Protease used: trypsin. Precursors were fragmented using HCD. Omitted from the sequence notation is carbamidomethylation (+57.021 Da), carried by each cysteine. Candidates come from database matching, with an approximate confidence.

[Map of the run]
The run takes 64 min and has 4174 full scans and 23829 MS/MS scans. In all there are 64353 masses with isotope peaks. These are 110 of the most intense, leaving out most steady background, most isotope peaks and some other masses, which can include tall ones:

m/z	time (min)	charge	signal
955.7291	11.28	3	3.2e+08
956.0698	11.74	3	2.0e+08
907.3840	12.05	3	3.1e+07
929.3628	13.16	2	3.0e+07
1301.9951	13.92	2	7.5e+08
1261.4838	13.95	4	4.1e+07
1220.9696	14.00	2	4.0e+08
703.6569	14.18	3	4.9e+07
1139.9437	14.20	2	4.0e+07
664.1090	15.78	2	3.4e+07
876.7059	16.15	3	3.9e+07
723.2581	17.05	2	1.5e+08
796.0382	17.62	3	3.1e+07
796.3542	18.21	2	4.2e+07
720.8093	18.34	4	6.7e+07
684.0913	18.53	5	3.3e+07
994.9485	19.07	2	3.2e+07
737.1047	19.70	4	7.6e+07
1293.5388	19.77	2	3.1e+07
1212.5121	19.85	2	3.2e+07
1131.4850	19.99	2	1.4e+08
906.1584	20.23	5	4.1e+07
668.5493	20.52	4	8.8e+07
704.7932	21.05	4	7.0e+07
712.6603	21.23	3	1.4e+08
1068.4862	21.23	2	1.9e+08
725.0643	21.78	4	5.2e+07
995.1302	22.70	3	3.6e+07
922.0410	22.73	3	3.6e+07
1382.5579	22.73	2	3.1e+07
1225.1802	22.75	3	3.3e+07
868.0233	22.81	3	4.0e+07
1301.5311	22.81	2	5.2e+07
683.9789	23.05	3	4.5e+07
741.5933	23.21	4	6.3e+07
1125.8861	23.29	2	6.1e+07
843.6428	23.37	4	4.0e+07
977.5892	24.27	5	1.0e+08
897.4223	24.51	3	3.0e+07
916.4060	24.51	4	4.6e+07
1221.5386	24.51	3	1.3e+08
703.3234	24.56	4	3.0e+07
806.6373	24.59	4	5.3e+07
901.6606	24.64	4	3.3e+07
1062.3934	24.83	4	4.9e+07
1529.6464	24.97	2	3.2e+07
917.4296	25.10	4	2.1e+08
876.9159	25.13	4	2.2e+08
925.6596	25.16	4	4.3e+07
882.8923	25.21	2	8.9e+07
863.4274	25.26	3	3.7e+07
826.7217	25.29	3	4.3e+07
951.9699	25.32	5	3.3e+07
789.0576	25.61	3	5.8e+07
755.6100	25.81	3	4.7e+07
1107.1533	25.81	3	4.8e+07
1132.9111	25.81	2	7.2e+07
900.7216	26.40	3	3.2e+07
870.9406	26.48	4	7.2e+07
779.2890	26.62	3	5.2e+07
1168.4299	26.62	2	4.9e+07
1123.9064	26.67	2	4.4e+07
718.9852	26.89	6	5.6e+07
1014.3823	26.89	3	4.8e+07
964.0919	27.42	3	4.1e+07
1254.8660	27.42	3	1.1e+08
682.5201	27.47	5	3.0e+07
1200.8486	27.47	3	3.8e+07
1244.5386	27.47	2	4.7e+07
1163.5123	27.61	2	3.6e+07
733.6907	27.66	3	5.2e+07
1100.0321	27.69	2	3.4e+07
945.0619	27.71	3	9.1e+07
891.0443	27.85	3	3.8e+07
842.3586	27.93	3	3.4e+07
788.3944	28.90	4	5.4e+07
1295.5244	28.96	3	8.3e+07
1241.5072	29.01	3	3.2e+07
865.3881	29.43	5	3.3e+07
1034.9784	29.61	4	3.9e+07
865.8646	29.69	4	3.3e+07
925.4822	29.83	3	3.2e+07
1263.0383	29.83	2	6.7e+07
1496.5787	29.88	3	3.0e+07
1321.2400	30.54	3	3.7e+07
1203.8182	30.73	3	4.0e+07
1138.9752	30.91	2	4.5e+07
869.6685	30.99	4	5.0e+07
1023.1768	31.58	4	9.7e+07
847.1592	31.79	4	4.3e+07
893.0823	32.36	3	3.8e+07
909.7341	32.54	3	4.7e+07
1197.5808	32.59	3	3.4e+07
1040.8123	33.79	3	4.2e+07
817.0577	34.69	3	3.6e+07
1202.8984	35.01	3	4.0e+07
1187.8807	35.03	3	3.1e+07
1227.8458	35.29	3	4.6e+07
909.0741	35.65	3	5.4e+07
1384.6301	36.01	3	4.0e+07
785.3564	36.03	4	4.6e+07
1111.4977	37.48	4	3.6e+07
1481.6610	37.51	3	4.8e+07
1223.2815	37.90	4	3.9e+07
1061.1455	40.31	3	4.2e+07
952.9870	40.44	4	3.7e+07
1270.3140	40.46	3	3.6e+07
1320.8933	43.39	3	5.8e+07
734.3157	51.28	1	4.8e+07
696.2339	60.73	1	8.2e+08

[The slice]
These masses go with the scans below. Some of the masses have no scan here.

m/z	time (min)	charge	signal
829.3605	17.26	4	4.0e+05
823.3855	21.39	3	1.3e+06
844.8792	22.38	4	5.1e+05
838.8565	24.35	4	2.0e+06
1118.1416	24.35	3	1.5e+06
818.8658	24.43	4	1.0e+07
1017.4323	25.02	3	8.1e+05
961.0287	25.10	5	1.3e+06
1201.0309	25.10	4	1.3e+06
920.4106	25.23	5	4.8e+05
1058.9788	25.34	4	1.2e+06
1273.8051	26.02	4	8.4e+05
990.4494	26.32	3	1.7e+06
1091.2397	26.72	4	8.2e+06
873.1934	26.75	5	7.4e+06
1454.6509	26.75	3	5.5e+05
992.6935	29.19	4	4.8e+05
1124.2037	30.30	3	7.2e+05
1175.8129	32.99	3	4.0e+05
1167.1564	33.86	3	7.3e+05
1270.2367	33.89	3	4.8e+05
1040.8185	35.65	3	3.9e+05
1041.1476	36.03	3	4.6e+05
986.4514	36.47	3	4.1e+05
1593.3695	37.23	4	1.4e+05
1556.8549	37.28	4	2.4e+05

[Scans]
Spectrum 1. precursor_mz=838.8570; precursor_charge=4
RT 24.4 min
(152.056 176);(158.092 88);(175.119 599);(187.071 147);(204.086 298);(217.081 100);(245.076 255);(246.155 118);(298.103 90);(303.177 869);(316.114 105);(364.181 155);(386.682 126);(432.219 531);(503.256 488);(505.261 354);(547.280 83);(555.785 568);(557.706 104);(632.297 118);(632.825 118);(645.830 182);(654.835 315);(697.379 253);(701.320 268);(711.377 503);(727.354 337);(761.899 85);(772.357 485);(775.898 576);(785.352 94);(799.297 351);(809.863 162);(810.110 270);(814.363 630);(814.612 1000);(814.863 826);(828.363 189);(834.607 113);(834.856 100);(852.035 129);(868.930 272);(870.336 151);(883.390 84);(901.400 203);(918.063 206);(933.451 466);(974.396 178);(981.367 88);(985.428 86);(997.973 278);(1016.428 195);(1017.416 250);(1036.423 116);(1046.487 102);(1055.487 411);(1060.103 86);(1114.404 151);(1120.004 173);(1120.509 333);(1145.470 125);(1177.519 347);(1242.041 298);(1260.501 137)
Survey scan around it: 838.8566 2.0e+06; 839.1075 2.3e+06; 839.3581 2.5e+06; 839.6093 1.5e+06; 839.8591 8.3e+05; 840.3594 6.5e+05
Labelled peaks:
m/z 158.092: y1-NH3
m/z 175.119: y1
m/z 187.071: internal GE
m/z 217.081: internal ED-CO
m/z 245.076: internal ED
m/z 246.155: y2
m/z 298.103: internal EEG-H2O
m/z 303.177: y3
m/z 316.114: internal EEG
m/z 386.682: y8-H3PO4++
m/z 432.219: y4
m/z 503.256: y5
m/z 505.261: b10++
m/z 555.785: b11++
m/z 557.706: y10++
m/z 632.297: y6
m/z 645.830: b13-H2O++
m/z 654.835: b13++
m/z 701.320: y7-H3PO4
m/z 711.377: b14++
m/z 772.357: y8-H3PO4
m/z 775.898: b15++
m/z 785.352: b22+++
m/z 799.297: y7
m/z 814.363: parent-H3PO4++++
m/z 814.612: parent-H3PO4++++ iso1
m/z 814.863: parent-H3PO4++++ iso2
m/z 828.363: b23+++
m/z 834.607: parent-NH3++++
m/z 834.856: parent-NH3++++ iso1
m/z 852.035: b24+++
m/z 868.930: b17++
m/z 870.336: y8
m/z 901.400: y9-H3PO4
m/z 933.451: b18++
m/z 974.396: b27+++
m/z 981.367: y9-H2O
m/z 997.973: b19++
m/z 1016.428: y10-H3PO4
m/z 1017.416: b28+++
m/z 1036.423: b29+++
m/z 1046.487: b20-H2O++
m/z 1055.487: b20++
m/z 1060.103: b30+++
m/z 1114.404: y10
m/z 1120.004: b21++
m/z 1120.509: b21++ iso1
m/z 1145.470: y11-H3PO4
m/z 1177.519: b22++
m/z 1242.041: b23++
m/z 1260.501: y12-H3PO4
Assignment: RRPGASPTGETPTIEEGEEDEDEAS[Phospho]EAEGAR [firm]

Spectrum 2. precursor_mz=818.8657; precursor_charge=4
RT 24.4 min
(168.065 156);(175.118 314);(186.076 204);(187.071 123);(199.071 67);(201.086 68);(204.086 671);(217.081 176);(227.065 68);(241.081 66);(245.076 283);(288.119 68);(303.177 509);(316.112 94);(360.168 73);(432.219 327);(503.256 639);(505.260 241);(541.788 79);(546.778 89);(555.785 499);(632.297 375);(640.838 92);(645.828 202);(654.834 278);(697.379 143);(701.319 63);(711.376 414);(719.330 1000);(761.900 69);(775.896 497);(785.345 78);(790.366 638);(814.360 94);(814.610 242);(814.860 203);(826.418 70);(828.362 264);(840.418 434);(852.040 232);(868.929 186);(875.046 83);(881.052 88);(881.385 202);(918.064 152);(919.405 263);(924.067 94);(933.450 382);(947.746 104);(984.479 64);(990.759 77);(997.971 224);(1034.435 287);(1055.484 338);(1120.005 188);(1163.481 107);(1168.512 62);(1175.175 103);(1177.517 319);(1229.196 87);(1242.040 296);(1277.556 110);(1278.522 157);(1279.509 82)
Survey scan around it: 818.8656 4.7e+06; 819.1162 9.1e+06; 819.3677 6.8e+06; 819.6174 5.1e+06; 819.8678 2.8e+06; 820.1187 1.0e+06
Compared with scan 1, this peptide measures about 79.97 Da lighter. The peaks in common include that scan's b23++, b23+++, b24+++, y1, y3, y4, y5 and y6. Shifted by that mass, divided by the ion's charge: that scan's b27+++ to 947.746, b28+++ to 990.759, y7 to 719.330, y8 to 790.366, y10 to 1034.435.
Labelled peaks:
m/z 175.118: y1
m/z 187.071: internal GE
m/z 199.071: internal SE-H2O
m/z 201.086: internal EA
m/z 217.081: internal SE
m/z 227.065: internal ED-H2O
m/z 245.076: internal ED
m/z 288.119: internal TGE
m/z 303.177: y3
m/z 316.112: internal EEG
m/z 360.168: y7++
m/z 432.219: y4
m/z 503.256: y5
m/z 505.260: b10++
m/z 546.778: b11-H2O++
m/z 555.785: b11++
m/z 632.297: y6
m/z 645.828: b13-H2O++
m/z 654.834: b13++
m/z 701.319: y7-H2O
m/z 711.376: b14++
m/z 719.330: y7
m/z 775.896: b15++
m/z 785.345: b22+++
m/z 790.366: y8
m/z 814.360: parent-H2O++++
m/z 814.610: parent-NH3++++
m/z 814.860: parent-NH3++++ iso1
m/z 828.362: b23+++
m/z 840.418: b16++
m/z 852.040: b24+++
m/z 868.929: b17++
m/z 881.052: b25+++
m/z 881.385: b25+++ iso1
m/z 919.405: y9
m/z 924.067: b26+++
m/z 933.450: b18++
m/z 947.746: b27+++
m/z 990.759: b28+++
m/z 997.971: b19++
m/z 1034.435: y10
m/z 1055.484: b20++
m/z 1120.005: b21++
m/z 1163.481: y11
m/z 1168.512: b22-H2O++
m/z 1177.517: b22++
m/z 1242.040: b23++
m/z 1277.556: b24++
Assignment: RRPGASPTGETPTIEEGEEDEDEASEAEGAR [firm]

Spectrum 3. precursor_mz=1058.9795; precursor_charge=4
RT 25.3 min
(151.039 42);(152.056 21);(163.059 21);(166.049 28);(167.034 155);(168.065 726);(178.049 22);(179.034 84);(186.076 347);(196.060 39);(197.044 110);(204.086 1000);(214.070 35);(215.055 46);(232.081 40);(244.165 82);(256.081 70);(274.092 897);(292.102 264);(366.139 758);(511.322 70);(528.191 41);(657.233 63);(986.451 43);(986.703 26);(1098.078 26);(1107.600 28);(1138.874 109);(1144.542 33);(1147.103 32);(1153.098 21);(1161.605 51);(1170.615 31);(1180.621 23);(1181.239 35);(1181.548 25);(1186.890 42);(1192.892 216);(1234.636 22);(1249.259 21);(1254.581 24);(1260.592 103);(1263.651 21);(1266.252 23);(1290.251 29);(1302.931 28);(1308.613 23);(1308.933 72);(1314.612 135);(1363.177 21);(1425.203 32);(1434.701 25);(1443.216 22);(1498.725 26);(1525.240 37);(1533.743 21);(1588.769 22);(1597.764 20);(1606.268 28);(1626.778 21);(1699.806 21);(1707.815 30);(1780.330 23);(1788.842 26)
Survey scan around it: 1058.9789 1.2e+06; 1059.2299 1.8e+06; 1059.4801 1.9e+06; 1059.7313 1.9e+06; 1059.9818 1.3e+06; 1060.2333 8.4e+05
Labelled peaks: none
Assignment: unknown

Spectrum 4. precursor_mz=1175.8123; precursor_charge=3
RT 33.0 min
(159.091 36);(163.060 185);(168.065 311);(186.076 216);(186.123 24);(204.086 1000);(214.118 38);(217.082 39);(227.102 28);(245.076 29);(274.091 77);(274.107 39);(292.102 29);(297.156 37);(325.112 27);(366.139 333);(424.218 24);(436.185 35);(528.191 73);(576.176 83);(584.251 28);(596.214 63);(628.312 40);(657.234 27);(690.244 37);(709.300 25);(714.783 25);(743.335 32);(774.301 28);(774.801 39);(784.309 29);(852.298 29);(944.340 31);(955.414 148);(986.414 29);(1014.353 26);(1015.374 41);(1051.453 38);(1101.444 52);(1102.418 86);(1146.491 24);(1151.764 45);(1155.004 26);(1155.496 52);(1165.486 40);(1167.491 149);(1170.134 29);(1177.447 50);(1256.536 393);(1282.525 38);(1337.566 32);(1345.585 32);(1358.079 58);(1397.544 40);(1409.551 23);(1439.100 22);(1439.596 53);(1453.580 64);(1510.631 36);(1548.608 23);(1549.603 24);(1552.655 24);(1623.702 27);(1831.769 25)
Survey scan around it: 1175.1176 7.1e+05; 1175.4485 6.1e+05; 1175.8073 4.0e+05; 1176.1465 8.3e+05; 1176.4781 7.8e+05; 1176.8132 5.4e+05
Labelled peaks:
m/z 168.065: HexNAc-2H2O
m/z 186.076: HexNAc-H2O
m/z 186.123: a2
m/z 204.086: HexNAc
m/z 214.118: b2
m/z 297.156: b3-H2O
m/z 366.139: HexHexNAc
m/z 424.218: y3
m/z 528.191: Hex2HexNAc
m/z 584.251: y10++
m/z 628.312: y5
m/z 743.335: y6
m/z 955.414: y8
m/z 1155.004: Y0++
m/z 1167.491: y10
m/z 1256.536: Y1++
m/z 1282.525: y11
m/z 1358.079: Y2++
m/z 1397.544: y12
m/z 1439.100: Y3++
m/z 1439.596: Y3++ iso1
m/z 1510.631: y13
m/z 1831.769: y16
Assignment: NVTYGTYLDDPDPDDGFNYK, glycosylated (about 1216 Da of glycan, composition uncertain) [good]

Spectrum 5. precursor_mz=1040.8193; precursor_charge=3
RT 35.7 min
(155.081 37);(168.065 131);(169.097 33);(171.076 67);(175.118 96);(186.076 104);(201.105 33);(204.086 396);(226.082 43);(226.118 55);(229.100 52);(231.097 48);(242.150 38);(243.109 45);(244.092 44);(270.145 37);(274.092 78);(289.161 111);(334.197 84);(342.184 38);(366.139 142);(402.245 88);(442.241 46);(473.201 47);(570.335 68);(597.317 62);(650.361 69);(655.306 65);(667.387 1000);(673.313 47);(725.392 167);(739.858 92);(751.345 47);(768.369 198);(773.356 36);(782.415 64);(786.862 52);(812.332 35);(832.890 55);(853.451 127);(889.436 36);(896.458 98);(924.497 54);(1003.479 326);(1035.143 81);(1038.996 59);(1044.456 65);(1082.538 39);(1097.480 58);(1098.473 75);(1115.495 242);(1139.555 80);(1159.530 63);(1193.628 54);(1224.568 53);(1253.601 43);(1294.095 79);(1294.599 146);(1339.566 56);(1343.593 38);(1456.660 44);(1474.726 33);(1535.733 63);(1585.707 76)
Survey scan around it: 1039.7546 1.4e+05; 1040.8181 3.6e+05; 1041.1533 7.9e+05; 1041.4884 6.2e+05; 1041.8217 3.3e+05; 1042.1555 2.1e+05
Labelled peaks:
m/z 155.081: internal GP
m/z 169.097: internal AP
m/z 175.118: y1
m/z 201.105: internal PM-CO
m/z 226.082: internal EN-H2O
m/z 226.118: internal PQ
m/z 229.100: internal PM
m/z 231.097: b2
m/z 242.150: internal IQ
m/z 243.109: internal NQ
m/z 244.092: internal EN
m/z 289.161: y2
m/z 334.197: y6++
m/z 342.184: internal PML
m/z 402.245: y3
m/z 473.201: b4
m/z 570.335: y5
m/z 650.361: y6-NH3
m/z 655.306: b6-H2O
m/z 667.387: y6
m/z 673.313: b6
m/z 739.858: y13++
m/z 768.369: y14++
m/z 782.415: y7
m/z 832.890: y15++
m/z 889.436: y16++
m/z 896.458: y8
m/z 1003.479: y18++
m/z 1035.143: parent-NH3+++
m/z 1038.996: y19++
m/z 1044.456: b9
m/z 1082.538: y9
m/z 1097.480: b10-H2O
m/z 1098.473: b10-NH3
m/z 1115.495: b10
m/z 1139.555: y10
m/z 1224.568: y22++
m/z 1253.601: y11
m/z 1343.593: b12
m/z 1456.660: b13
m/z 1535.733: y14
m/z 1585.707: b14
Assignment: TENQSIQDQAPMLEGPQNGWNDPPALNR [firm]

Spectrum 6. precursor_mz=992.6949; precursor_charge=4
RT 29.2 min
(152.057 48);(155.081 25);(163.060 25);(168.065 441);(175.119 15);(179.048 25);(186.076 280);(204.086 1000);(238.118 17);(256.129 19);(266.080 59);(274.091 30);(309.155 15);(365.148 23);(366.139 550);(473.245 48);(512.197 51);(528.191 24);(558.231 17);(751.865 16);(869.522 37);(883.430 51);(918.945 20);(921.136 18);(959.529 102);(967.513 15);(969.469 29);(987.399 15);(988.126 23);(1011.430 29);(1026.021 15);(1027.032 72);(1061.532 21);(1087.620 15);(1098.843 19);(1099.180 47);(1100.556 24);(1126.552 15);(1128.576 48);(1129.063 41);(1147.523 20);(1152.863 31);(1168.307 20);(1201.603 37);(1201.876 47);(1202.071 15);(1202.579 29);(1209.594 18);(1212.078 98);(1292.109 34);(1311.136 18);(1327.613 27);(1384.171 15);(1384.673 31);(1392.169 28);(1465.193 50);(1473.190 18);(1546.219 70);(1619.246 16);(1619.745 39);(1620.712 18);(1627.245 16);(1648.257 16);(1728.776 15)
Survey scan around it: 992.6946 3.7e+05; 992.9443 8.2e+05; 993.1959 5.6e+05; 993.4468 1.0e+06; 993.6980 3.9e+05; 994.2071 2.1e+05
Labelled peaks: none
Assignment: no confident match

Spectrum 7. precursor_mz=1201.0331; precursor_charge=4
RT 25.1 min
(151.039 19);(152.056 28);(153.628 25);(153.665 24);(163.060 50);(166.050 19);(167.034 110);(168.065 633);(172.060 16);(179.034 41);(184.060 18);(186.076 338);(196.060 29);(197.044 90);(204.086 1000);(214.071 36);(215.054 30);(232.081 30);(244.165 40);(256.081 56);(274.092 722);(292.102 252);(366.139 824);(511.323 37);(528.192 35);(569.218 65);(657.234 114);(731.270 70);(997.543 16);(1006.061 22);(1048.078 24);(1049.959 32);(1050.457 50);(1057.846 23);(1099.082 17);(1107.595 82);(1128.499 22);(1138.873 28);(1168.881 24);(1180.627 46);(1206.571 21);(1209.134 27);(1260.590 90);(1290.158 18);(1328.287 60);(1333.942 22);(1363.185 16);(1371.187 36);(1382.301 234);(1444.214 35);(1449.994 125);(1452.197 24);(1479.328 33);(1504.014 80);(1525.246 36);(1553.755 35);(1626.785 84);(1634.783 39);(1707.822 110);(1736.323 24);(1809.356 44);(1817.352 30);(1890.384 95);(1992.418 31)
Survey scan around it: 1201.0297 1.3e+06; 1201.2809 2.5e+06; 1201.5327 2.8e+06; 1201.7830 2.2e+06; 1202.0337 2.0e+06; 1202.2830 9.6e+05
Labelled peaks: none
Assignment: unidentified

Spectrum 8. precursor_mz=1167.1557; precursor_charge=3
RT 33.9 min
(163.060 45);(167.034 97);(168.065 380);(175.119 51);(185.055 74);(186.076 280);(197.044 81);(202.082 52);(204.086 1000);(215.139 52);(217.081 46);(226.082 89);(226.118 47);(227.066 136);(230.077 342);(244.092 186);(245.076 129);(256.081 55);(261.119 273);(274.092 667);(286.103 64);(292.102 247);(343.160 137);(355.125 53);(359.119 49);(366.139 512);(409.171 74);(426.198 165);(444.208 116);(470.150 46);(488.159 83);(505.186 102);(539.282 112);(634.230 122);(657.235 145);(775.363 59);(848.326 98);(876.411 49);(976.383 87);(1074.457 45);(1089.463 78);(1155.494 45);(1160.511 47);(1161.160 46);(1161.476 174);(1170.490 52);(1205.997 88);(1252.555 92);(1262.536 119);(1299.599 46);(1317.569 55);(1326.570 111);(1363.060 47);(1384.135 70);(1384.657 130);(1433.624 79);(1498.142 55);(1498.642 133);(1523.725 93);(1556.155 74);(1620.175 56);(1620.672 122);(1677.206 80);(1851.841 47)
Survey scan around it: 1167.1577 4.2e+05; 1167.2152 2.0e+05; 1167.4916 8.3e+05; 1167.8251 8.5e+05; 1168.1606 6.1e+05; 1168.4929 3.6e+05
Labelled peaks:
m/z 202.082: a2
m/z 230.077: b2
m/z 244.092: y2-NH3
m/z 261.119: y2
m/z 343.160: b3
m/z 359.119: internal DEN
m/z 426.198: b4-H2O
m/z 444.208: b4
m/z 488.159: y4-NH3
m/z 505.186: y4
m/z 539.282: b5-H2O
m/z 634.230: y5
m/z 775.363: b6
m/z 848.326: y7
m/z 876.411: b7
m/z 976.383: y8
m/z 1089.463: y9
m/z 1160.511: y10
m/z 1161.160: parent-H2O+++
m/z 1161.476: parent-NH3+++
m/z 1170.490: b20++
m/z 1205.997: b21++
m/z 1262.536: b22++
m/z 1317.569: b23-H2O++
m/z 1326.570: b23++
m/z 1363.060: y24++
m/z 1433.624: b25++
m/z 1498.142: b26++
m/z 1498.642: b26++ iso1
m/z 1620.175: b28++
m/z 1620.672: b28++ iso1
m/z 1677.206: b29++
Assignment: DNLTLW[Dioxidation]TSDM[Oxidation]QGDGEEQNKEALQDVEDENQ [tentative]

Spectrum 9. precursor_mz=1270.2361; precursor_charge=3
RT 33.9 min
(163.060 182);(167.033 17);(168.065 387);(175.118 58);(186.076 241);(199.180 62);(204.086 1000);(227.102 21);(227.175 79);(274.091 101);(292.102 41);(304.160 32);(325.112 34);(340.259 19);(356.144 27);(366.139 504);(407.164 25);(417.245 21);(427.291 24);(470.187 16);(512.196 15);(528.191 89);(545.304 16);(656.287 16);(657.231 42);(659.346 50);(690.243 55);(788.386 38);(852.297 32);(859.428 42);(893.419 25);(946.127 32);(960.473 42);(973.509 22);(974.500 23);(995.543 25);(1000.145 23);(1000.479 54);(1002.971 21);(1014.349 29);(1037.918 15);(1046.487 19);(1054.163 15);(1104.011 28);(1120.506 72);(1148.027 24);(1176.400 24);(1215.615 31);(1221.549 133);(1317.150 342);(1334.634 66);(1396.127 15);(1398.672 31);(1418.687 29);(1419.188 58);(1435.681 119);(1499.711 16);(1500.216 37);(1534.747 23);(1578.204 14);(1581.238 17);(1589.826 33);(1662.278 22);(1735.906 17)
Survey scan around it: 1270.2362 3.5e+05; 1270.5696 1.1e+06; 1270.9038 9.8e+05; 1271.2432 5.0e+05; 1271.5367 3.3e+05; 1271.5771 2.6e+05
Labelled peaks:
m/z 168.065: HexNAc-2H2O
m/z 175.118: y1
m/z 186.076: HexNAc-H2O
m/z 199.180: a2
m/z 204.086: HexNAc
m/z 227.102: internal PE
m/z 227.175: b2
m/z 304.160: y2
m/z 340.259: b3
m/z 356.144: internal PEE
m/z 366.139: HexHexNAc
m/z 417.245: y3
m/z 427.291: b4
m/z 470.187: internal PEEN
m/z 528.191: Hex2HexNAc
m/z 545.304: y4
m/z 659.346: y5
m/z 788.386: y6
m/z 859.428: y7
m/z 946.127: Y2+++
m/z 960.473: y8
m/z 995.543: b9
m/z 1000.145: Y3+++
m/z 1000.479: Y3+++ iso1
m/z 1054.163: Y4+++
m/z 1120.506: y9
m/z 1215.615: Y0++
m/z 1221.549: y10
m/z 1317.150: Y1++
m/z 1334.634: y11
m/z 1418.687: Y2++
m/z 1419.188: Y2++ iso1
m/z 1435.681: y12
m/z 1499.711: Y3++
m/z 1500.216: Y3++ iso1
m/z 1534.747: y13
Assignment: IIISPEENVTLTCTAENQLER plus an N-glycan near 1378 Da; its composition is open [good]

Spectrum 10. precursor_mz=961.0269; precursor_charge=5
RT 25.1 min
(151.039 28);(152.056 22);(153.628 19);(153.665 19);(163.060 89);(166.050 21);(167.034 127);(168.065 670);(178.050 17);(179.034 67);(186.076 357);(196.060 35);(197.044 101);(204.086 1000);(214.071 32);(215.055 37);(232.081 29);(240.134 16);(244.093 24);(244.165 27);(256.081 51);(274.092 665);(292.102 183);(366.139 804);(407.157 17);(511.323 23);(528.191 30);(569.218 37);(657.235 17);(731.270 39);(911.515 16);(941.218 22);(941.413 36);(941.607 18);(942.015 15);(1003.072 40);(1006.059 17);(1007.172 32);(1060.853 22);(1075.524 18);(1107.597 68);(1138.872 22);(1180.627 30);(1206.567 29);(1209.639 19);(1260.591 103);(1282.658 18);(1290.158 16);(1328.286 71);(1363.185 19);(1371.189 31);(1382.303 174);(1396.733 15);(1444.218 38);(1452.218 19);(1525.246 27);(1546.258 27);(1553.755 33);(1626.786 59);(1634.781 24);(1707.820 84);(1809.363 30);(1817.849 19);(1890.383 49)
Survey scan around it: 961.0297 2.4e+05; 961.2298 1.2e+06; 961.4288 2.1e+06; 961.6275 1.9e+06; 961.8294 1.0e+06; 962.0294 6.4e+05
Labelled peaks: none
Assignment: no peptide assigned

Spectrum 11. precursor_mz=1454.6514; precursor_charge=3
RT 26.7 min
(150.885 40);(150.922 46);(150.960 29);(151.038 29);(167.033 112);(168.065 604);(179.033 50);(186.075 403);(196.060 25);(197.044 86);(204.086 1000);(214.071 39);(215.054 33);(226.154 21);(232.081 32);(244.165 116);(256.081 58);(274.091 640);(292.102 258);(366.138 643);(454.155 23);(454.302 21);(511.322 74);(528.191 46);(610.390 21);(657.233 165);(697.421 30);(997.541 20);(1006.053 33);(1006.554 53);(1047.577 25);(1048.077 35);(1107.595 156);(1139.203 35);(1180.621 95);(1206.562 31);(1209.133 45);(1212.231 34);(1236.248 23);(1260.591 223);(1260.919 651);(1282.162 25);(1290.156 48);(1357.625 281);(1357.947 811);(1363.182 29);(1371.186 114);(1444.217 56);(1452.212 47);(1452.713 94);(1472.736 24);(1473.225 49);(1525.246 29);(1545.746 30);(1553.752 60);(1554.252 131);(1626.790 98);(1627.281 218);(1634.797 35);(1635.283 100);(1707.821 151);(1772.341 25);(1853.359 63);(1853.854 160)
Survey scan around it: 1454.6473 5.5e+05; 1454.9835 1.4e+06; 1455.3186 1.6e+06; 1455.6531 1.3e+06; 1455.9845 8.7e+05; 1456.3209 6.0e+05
Labelled peaks:
m/z 168.065: HexNAc-2H2O
m/z 186.075: HexNAc-H2O
m/z 204.086: HexNAc
m/z 226.154: y2-H2O
m/z 244.165: y2
m/z 274.091: NeuAc-H2O
m/z 292.102: NeuAc
m/z 366.138: HexHexNAc
m/z 454.302: y4
m/z 511.322: y5
m/z 528.191: Hex2HexNAc
m/z 610.390: y6
m/z 657.233: HexHexNAcNeuAc
m/z 697.421: y7
m/z 1006.053: Y0++
m/z 1006.554: Y0++ iso1
m/z 1107.595: Y1++
m/z 1180.621: Y1+Fuc++
m/z 1209.133: Y2++
m/z 1282.162: Y2+Fuc++
m/z 1290.156: Y3++
m/z 1371.186: Y4++
m/z 1452.212: Y5++
m/z 1452.713: Y5++ iso1
Assignment: KLHINHNN[Glycan:HexNAc4Hex5Fuc1NeuAc2]LTESVGPLPK [good]

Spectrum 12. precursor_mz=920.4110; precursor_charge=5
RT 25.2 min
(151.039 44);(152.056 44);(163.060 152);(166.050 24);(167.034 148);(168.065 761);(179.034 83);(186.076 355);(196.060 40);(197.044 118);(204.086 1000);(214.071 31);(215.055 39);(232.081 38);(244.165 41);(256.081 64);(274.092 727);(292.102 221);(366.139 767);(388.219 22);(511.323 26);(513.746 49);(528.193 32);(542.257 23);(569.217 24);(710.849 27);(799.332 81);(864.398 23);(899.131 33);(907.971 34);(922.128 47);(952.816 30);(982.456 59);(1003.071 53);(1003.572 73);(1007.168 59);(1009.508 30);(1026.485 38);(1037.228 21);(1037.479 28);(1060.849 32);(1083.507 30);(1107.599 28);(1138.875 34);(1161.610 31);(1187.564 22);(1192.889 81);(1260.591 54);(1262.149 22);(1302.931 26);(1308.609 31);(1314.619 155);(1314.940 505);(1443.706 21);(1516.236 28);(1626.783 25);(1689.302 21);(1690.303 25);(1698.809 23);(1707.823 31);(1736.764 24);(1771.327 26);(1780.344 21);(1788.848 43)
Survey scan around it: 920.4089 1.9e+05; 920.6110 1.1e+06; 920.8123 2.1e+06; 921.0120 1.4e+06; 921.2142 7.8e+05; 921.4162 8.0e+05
Labelled peaks: none
Assignment: no confident match

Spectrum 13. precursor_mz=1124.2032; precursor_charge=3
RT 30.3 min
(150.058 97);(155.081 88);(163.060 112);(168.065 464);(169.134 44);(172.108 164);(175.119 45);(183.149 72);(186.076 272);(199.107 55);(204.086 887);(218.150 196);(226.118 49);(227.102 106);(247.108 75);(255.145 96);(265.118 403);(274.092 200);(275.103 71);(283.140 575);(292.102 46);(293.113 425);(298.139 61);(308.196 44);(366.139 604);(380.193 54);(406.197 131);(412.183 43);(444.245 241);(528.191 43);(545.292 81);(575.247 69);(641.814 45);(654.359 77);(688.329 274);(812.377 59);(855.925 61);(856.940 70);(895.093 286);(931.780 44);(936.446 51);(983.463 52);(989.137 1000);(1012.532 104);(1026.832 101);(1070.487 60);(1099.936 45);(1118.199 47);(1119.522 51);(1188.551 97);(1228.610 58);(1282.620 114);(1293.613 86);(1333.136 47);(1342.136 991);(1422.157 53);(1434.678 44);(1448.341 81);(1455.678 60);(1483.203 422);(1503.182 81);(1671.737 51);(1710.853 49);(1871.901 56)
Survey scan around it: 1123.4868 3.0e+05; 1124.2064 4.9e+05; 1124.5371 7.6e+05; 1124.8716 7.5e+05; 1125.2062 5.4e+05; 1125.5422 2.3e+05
Labelled peaks:
m/z 218.150: y2
m/z 226.118: internal PAG
m/z 265.118: a2
m/z 275.103: b2-H2O
m/z 283.140: internal PGQ
m/z 293.113: b2
m/z 298.139: internal EPA
m/z 308.196: internal PPL
m/z 380.193: internal PGQP
m/z 406.197: b3
m/z 444.245: y4
m/z 545.292: y5
m/z 688.329: b6
m/z 936.446: y18++
m/z 989.137: y29+++
m/z 1012.532: y10
m/z 1026.832: y30+++
m/z 1118.199: parent-H2O+++
m/z 1188.551: y23++
m/z 1228.610: y12
m/z 1293.613: y25++
m/z 1333.136: y26-H2O++
m/z 1342.136: y26++
m/z 1434.678: y28++
m/z 1455.678: b28-NH3++
m/z 1483.203: y29++
Assignment: EYIPGQPPLSQSSDSSPTRN[Deamidated]SEPAGLETPEAK [good]

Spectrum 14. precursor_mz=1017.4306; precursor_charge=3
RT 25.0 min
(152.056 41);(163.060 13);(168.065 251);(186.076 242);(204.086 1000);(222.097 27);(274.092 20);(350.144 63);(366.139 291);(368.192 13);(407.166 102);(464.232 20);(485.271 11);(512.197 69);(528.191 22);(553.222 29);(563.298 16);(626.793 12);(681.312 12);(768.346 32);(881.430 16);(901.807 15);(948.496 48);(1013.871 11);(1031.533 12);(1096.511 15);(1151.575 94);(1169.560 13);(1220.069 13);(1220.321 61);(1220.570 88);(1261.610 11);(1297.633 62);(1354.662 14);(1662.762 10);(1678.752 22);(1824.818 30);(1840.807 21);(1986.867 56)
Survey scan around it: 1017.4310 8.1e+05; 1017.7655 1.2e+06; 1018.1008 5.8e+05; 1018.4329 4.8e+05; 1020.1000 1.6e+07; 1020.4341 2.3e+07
Labelled peaks:
m/z 168.065: HexNAc-2H2O
m/z 186.076: HexNAc-H2O
m/z 204.086: HexNAc
m/z 366.139: HexHexNAc
m/z 368.192: b4-H2O
m/z 464.232: y3
m/z 485.271: b5
m/z 512.197: HexHexNAcFuc
m/z 528.191: Hex2HexNAc
m/z 563.298: y4
m/z 948.496: Y0
m/z 1151.575: Y1
m/z 1297.633: Y1+Fuc
m/z 1354.662: Y2
m/z 1678.752: Y4
m/z 1840.807: Y5
Assignment: NATVVWMK plus an N-glycan near 2102 Da; its composition is open [good]

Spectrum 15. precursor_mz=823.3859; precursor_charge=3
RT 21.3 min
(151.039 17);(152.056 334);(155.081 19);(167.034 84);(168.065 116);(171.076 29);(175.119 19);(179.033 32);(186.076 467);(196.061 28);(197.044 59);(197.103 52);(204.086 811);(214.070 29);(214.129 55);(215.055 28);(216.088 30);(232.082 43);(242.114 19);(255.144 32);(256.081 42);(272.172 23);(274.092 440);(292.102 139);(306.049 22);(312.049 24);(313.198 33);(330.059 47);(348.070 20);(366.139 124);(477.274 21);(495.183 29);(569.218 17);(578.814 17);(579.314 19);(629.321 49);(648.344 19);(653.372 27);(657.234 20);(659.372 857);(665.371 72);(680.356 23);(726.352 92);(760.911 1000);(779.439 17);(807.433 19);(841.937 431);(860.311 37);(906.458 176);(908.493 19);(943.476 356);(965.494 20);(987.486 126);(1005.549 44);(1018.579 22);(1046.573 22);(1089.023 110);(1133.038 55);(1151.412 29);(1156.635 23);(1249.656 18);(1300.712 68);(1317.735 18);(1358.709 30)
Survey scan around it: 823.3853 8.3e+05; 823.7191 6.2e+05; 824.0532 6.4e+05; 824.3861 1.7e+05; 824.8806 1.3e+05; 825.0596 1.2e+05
Labelled peaks:
m/z 168.065: HexNAc-2H2O
m/z 175.119: y1
m/z 186.076: HexNAc-H2O
m/z 197.103: b2-NH3
m/z 204.086: HexNAc
m/z 214.129: b2
m/z 255.144: y2-NH3
m/z 272.172: y2
m/z 274.092: NeuAc-H2O
m/z 292.102: NeuAc
m/z 313.198: b3
m/z 366.139: HexHexNAc
m/z 648.344: y6-NH3
m/z 653.372: b7
m/z 657.234: HexHexNAcNeuAc
m/z 659.372: Y0++
m/z 665.371: y6
m/z 760.911: Y1++
m/z 908.493: y9
m/z 1005.549: y10
m/z 1018.579: a11
m/z 1046.573: b11
m/z 1317.735: Y0
Assignment: GRVPT[Glycan:O-HexNAc2Hex1NeuAc2]AAPPAQPR [good]

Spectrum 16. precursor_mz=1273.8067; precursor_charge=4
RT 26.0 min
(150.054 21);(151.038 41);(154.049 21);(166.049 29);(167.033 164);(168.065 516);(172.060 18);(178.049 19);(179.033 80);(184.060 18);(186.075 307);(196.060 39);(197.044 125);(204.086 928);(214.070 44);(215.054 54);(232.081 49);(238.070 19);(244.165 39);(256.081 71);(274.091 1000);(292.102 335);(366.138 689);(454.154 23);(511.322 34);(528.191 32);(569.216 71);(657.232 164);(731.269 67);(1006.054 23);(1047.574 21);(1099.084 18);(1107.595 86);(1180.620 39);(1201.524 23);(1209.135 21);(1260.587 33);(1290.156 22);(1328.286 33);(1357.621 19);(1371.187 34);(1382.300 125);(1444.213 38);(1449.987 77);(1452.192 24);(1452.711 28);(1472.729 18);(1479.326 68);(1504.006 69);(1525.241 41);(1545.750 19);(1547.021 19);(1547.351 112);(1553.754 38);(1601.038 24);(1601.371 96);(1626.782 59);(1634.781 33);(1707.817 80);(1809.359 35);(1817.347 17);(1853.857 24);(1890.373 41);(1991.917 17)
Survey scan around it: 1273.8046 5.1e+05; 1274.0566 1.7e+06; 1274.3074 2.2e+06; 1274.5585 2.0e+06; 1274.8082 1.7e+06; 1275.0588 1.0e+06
Labelled peaks: none
Assignment: unidentified

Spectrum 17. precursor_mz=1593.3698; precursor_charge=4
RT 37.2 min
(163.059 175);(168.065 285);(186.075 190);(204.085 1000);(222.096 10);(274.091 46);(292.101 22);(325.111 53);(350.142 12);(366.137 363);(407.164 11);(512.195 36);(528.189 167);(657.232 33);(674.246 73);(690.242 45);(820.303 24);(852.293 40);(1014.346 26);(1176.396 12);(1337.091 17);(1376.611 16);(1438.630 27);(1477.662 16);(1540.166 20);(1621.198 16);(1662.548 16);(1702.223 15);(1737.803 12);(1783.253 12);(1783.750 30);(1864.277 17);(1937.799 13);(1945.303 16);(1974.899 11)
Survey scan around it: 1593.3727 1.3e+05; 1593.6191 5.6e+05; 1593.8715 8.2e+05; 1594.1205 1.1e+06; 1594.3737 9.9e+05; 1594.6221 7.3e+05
Labelled peaks: none
Assignment: unknown

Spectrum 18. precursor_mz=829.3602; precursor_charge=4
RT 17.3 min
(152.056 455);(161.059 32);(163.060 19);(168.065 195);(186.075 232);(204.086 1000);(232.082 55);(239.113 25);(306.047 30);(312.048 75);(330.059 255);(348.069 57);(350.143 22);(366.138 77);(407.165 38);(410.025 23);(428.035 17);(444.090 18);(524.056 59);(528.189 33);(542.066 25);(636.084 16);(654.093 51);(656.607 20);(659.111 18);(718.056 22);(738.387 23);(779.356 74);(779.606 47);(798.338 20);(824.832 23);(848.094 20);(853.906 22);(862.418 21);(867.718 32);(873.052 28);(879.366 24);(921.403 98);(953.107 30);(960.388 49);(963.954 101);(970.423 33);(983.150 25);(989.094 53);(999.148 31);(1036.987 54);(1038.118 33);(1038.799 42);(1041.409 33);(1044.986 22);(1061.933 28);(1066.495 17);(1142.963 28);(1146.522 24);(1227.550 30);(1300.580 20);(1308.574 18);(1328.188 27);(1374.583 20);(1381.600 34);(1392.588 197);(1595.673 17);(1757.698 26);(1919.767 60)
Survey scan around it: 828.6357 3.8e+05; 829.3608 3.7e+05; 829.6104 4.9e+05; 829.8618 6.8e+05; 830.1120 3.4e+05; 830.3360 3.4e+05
Labelled peaks: none
Assignment: none found

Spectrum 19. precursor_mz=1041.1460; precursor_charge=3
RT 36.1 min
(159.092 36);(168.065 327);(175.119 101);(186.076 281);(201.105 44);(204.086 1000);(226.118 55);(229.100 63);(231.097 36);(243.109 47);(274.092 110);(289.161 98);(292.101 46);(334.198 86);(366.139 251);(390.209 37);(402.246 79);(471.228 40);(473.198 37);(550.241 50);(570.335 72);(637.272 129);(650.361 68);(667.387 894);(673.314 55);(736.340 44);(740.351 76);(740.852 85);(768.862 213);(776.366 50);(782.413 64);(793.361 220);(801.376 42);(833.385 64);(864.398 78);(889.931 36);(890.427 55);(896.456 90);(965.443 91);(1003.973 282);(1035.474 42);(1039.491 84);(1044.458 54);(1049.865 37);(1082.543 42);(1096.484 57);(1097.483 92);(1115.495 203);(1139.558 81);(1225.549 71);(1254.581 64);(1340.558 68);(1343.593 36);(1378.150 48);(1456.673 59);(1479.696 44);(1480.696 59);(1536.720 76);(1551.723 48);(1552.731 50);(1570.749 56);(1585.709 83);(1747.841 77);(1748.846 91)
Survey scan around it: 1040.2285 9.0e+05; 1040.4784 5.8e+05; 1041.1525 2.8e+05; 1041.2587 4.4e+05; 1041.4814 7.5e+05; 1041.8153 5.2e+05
Relative to scan 5, this peptide measures about 0.98 Da heavier. The peaks in common include scan 5's y3, y5, y6, y6++, y7, y8, y9 and y10. Moved by the same mass, divided by the ion's charge: scan 5's y11 to 1254.581, y13++ to 740.351, y14 to 1536.720, y14++ to 768.862, y15++ to 833.385.
Labelled peaks:
m/z 159.092: imm(W)
m/z 175.119: y1
m/z 201.105: internal PM-CO
m/z 226.118: internal PQ
m/z 229.100: internal PM
m/z 231.097: b2
m/z 243.109: internal NQ
m/z 289.161: y2
m/z 334.198: y6++
m/z 402.246: y3
m/z 471.228: internal PMLE
m/z 473.198: b4
m/z 570.335: y5
m/z 650.361: y6-NH3
m/z 667.387: y6
m/z 673.314: b6
m/z 740.351: y13++
m/z 740.852: y13++ iso1
m/z 768.862: y14++
m/z 782.413: y7
m/z 801.376: b7
m/z 833.385: y15++
m/z 889.931: y16++
m/z 890.427: y16++ iso1
m/z 896.456: y8
m/z 1003.973: y18++
m/z 1035.474: parent-NH3+++
m/z 1039.491: y19++
m/z 1044.458: b9
m/z 1082.543: y9
m/z 1097.483: b10-H2O
m/z 1115.495: b10
m/z 1139.558: y10
m/z 1254.581: y11
m/z 1343.593: b12
m/z 1456.673: b13
m/z 1479.696: y13
m/z 1480.696: y13 iso1
m/z 1536.720: y14
m/z 1585.709: b14
Assignment: TENQSIQDQAPMLEGPQN[Deamidated]GWNDPPALNR [firm]

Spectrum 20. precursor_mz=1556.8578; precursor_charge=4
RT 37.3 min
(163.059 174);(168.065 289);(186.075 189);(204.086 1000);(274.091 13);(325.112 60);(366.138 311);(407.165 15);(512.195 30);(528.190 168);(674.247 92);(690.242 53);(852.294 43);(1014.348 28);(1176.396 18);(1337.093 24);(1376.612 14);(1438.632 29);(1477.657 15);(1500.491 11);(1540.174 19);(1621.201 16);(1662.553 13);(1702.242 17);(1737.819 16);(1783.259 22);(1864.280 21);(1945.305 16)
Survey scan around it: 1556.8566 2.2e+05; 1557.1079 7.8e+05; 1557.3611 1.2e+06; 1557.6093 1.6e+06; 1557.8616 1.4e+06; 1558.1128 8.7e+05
Labelled peaks: none
Assignment: no confident match

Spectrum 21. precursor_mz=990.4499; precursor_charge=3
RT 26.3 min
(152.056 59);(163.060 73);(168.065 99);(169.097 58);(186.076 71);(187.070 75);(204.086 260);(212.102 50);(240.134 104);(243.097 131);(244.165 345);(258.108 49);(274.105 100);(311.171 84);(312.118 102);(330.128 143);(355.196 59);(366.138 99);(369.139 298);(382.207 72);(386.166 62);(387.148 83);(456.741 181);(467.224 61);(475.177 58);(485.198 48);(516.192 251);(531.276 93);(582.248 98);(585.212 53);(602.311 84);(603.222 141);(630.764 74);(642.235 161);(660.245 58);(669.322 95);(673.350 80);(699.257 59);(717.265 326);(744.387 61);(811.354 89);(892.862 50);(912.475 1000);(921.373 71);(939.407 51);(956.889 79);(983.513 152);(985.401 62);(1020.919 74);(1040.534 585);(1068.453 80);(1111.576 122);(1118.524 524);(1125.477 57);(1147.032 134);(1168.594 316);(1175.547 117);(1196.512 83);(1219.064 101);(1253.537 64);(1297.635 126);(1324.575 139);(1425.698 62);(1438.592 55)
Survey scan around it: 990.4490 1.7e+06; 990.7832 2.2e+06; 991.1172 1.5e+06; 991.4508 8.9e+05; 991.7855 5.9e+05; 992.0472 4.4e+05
Labelled peaks: none
Assignment: no peptide assigned

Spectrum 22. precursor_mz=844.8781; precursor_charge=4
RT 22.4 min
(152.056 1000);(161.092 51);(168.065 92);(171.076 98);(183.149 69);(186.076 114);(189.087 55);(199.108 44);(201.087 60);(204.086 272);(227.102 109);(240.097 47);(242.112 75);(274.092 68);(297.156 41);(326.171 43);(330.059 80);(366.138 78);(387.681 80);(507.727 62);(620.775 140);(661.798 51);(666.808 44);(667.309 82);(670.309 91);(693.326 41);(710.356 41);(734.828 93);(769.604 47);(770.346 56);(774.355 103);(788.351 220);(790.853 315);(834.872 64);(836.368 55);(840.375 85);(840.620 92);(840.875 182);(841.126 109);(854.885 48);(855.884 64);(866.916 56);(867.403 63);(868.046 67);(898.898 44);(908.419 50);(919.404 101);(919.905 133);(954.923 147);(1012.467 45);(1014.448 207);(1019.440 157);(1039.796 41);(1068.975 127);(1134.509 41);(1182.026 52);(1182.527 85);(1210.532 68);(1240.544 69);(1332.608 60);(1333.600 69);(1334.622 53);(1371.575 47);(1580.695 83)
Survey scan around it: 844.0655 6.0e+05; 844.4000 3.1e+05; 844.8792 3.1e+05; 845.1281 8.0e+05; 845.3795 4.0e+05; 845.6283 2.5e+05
Labelled peaks:
m/z 161.092: a2
m/z 171.076: b2-H2O
m/z 189.087: b2
m/z 199.108: internal EP-CO
m/z 201.087: internal EA
m/z 227.102: internal EP
m/z 242.112: b3-H2O
m/z 326.171: internal PEV
m/z 507.727: b10++
m/z 620.775: b12++
m/z 661.798: b13-NH3++
m/z 670.309: b13++
m/z 693.326: y5
m/z 734.828: b14++
m/z 770.346: b15++
m/z 788.351: y20+++
m/z 790.853: y13++
m/z 834.872: b16++
m/z 840.375: parent-H2O++++
m/z 840.620: parent-NH3++++
m/z 840.875: parent-NH3++++ iso1
m/z 841.126: parent-NH3++++ iso2
m/z 854.885: y14++
m/z 867.403: b9-H2O
m/z 898.898: b17++
m/z 908.419: y7
m/z 919.404: y15++
m/z 919.905: y15++ iso1
m/z 954.923: y16++
m/z 1014.448: b10
m/z 1019.440: y17++
m/z 1039.796: y27+++
m/z 1068.975: y18++
m/z 1182.026: y20++
m/z 1182.527: y20++ iso1
m/z 1210.532: y10
m/z 1240.544: b12
m/z 1580.695: y13
Assignment: STANGPDKNEPEVEAEQPLCSSQSQCKEEK [good]

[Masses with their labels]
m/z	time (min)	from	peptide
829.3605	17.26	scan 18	not assigned
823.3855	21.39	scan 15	GRVPT[Glycan:O-HexNAc2Hex1NeuAc2]AAPPAQPR
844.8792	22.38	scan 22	STANGPDKNEPEVEAEQPLCSSQSQCKEEK
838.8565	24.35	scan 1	RRPGASPTGETPTIEEGEEDEDEAS[Phospho]EAEGAR
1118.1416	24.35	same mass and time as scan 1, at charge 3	RRPGASPTGETPTIEEGEEDEDEAS[Phospho]EAEGAR
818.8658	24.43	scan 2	RRPGASPTGETPTIEEGEEDEDEASEAEGAR
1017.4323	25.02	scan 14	NATVVWMK with an N-glycan of about 2102 Da, composition not settled
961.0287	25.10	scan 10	not assigned
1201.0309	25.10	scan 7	not assigned
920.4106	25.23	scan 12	not assigned
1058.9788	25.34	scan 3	not assigned
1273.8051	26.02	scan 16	not assigned
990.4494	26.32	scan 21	not assigned
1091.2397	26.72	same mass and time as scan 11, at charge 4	KLHINHNN[Glycan:HexNAc4Hex5Fuc1NeuAc2]LTESVGPLPK
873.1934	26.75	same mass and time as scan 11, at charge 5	KLHINHNN[Glycan:HexNAc4Hex5Fuc1NeuAc2]LTESVGPLPK
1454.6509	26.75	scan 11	KLHINHNN[Glycan:HexNAc4Hex5Fuc1NeuAc2]LTESVGPLPK
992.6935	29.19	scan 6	not assigned
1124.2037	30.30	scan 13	EYIPGQPPLSQSSDSSPTRN[Deamidated]SEPAGLETPEAK
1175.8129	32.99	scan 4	NVTYGTYLDDPDPDDGFNYK carrying about 1216 Da of N-glycan of unsettled composition
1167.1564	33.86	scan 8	DNLTLW[Dioxidation]TSDM[Oxidation]QGDGEEQNKEALQDVEDENQ (only a guess)
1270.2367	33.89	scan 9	IIISPEENVTLTCTAENQLER carrying about 1378 Da of N-glycan of unsettled composition
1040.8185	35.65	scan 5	TENQSIQDQAPMLEGPQNGWNDPPALNR
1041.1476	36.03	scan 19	TENQSIQDQAPMLEGPQN[Deamidated]GWNDPPALNR
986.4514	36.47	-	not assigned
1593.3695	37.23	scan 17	not assigned
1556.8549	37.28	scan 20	not assigned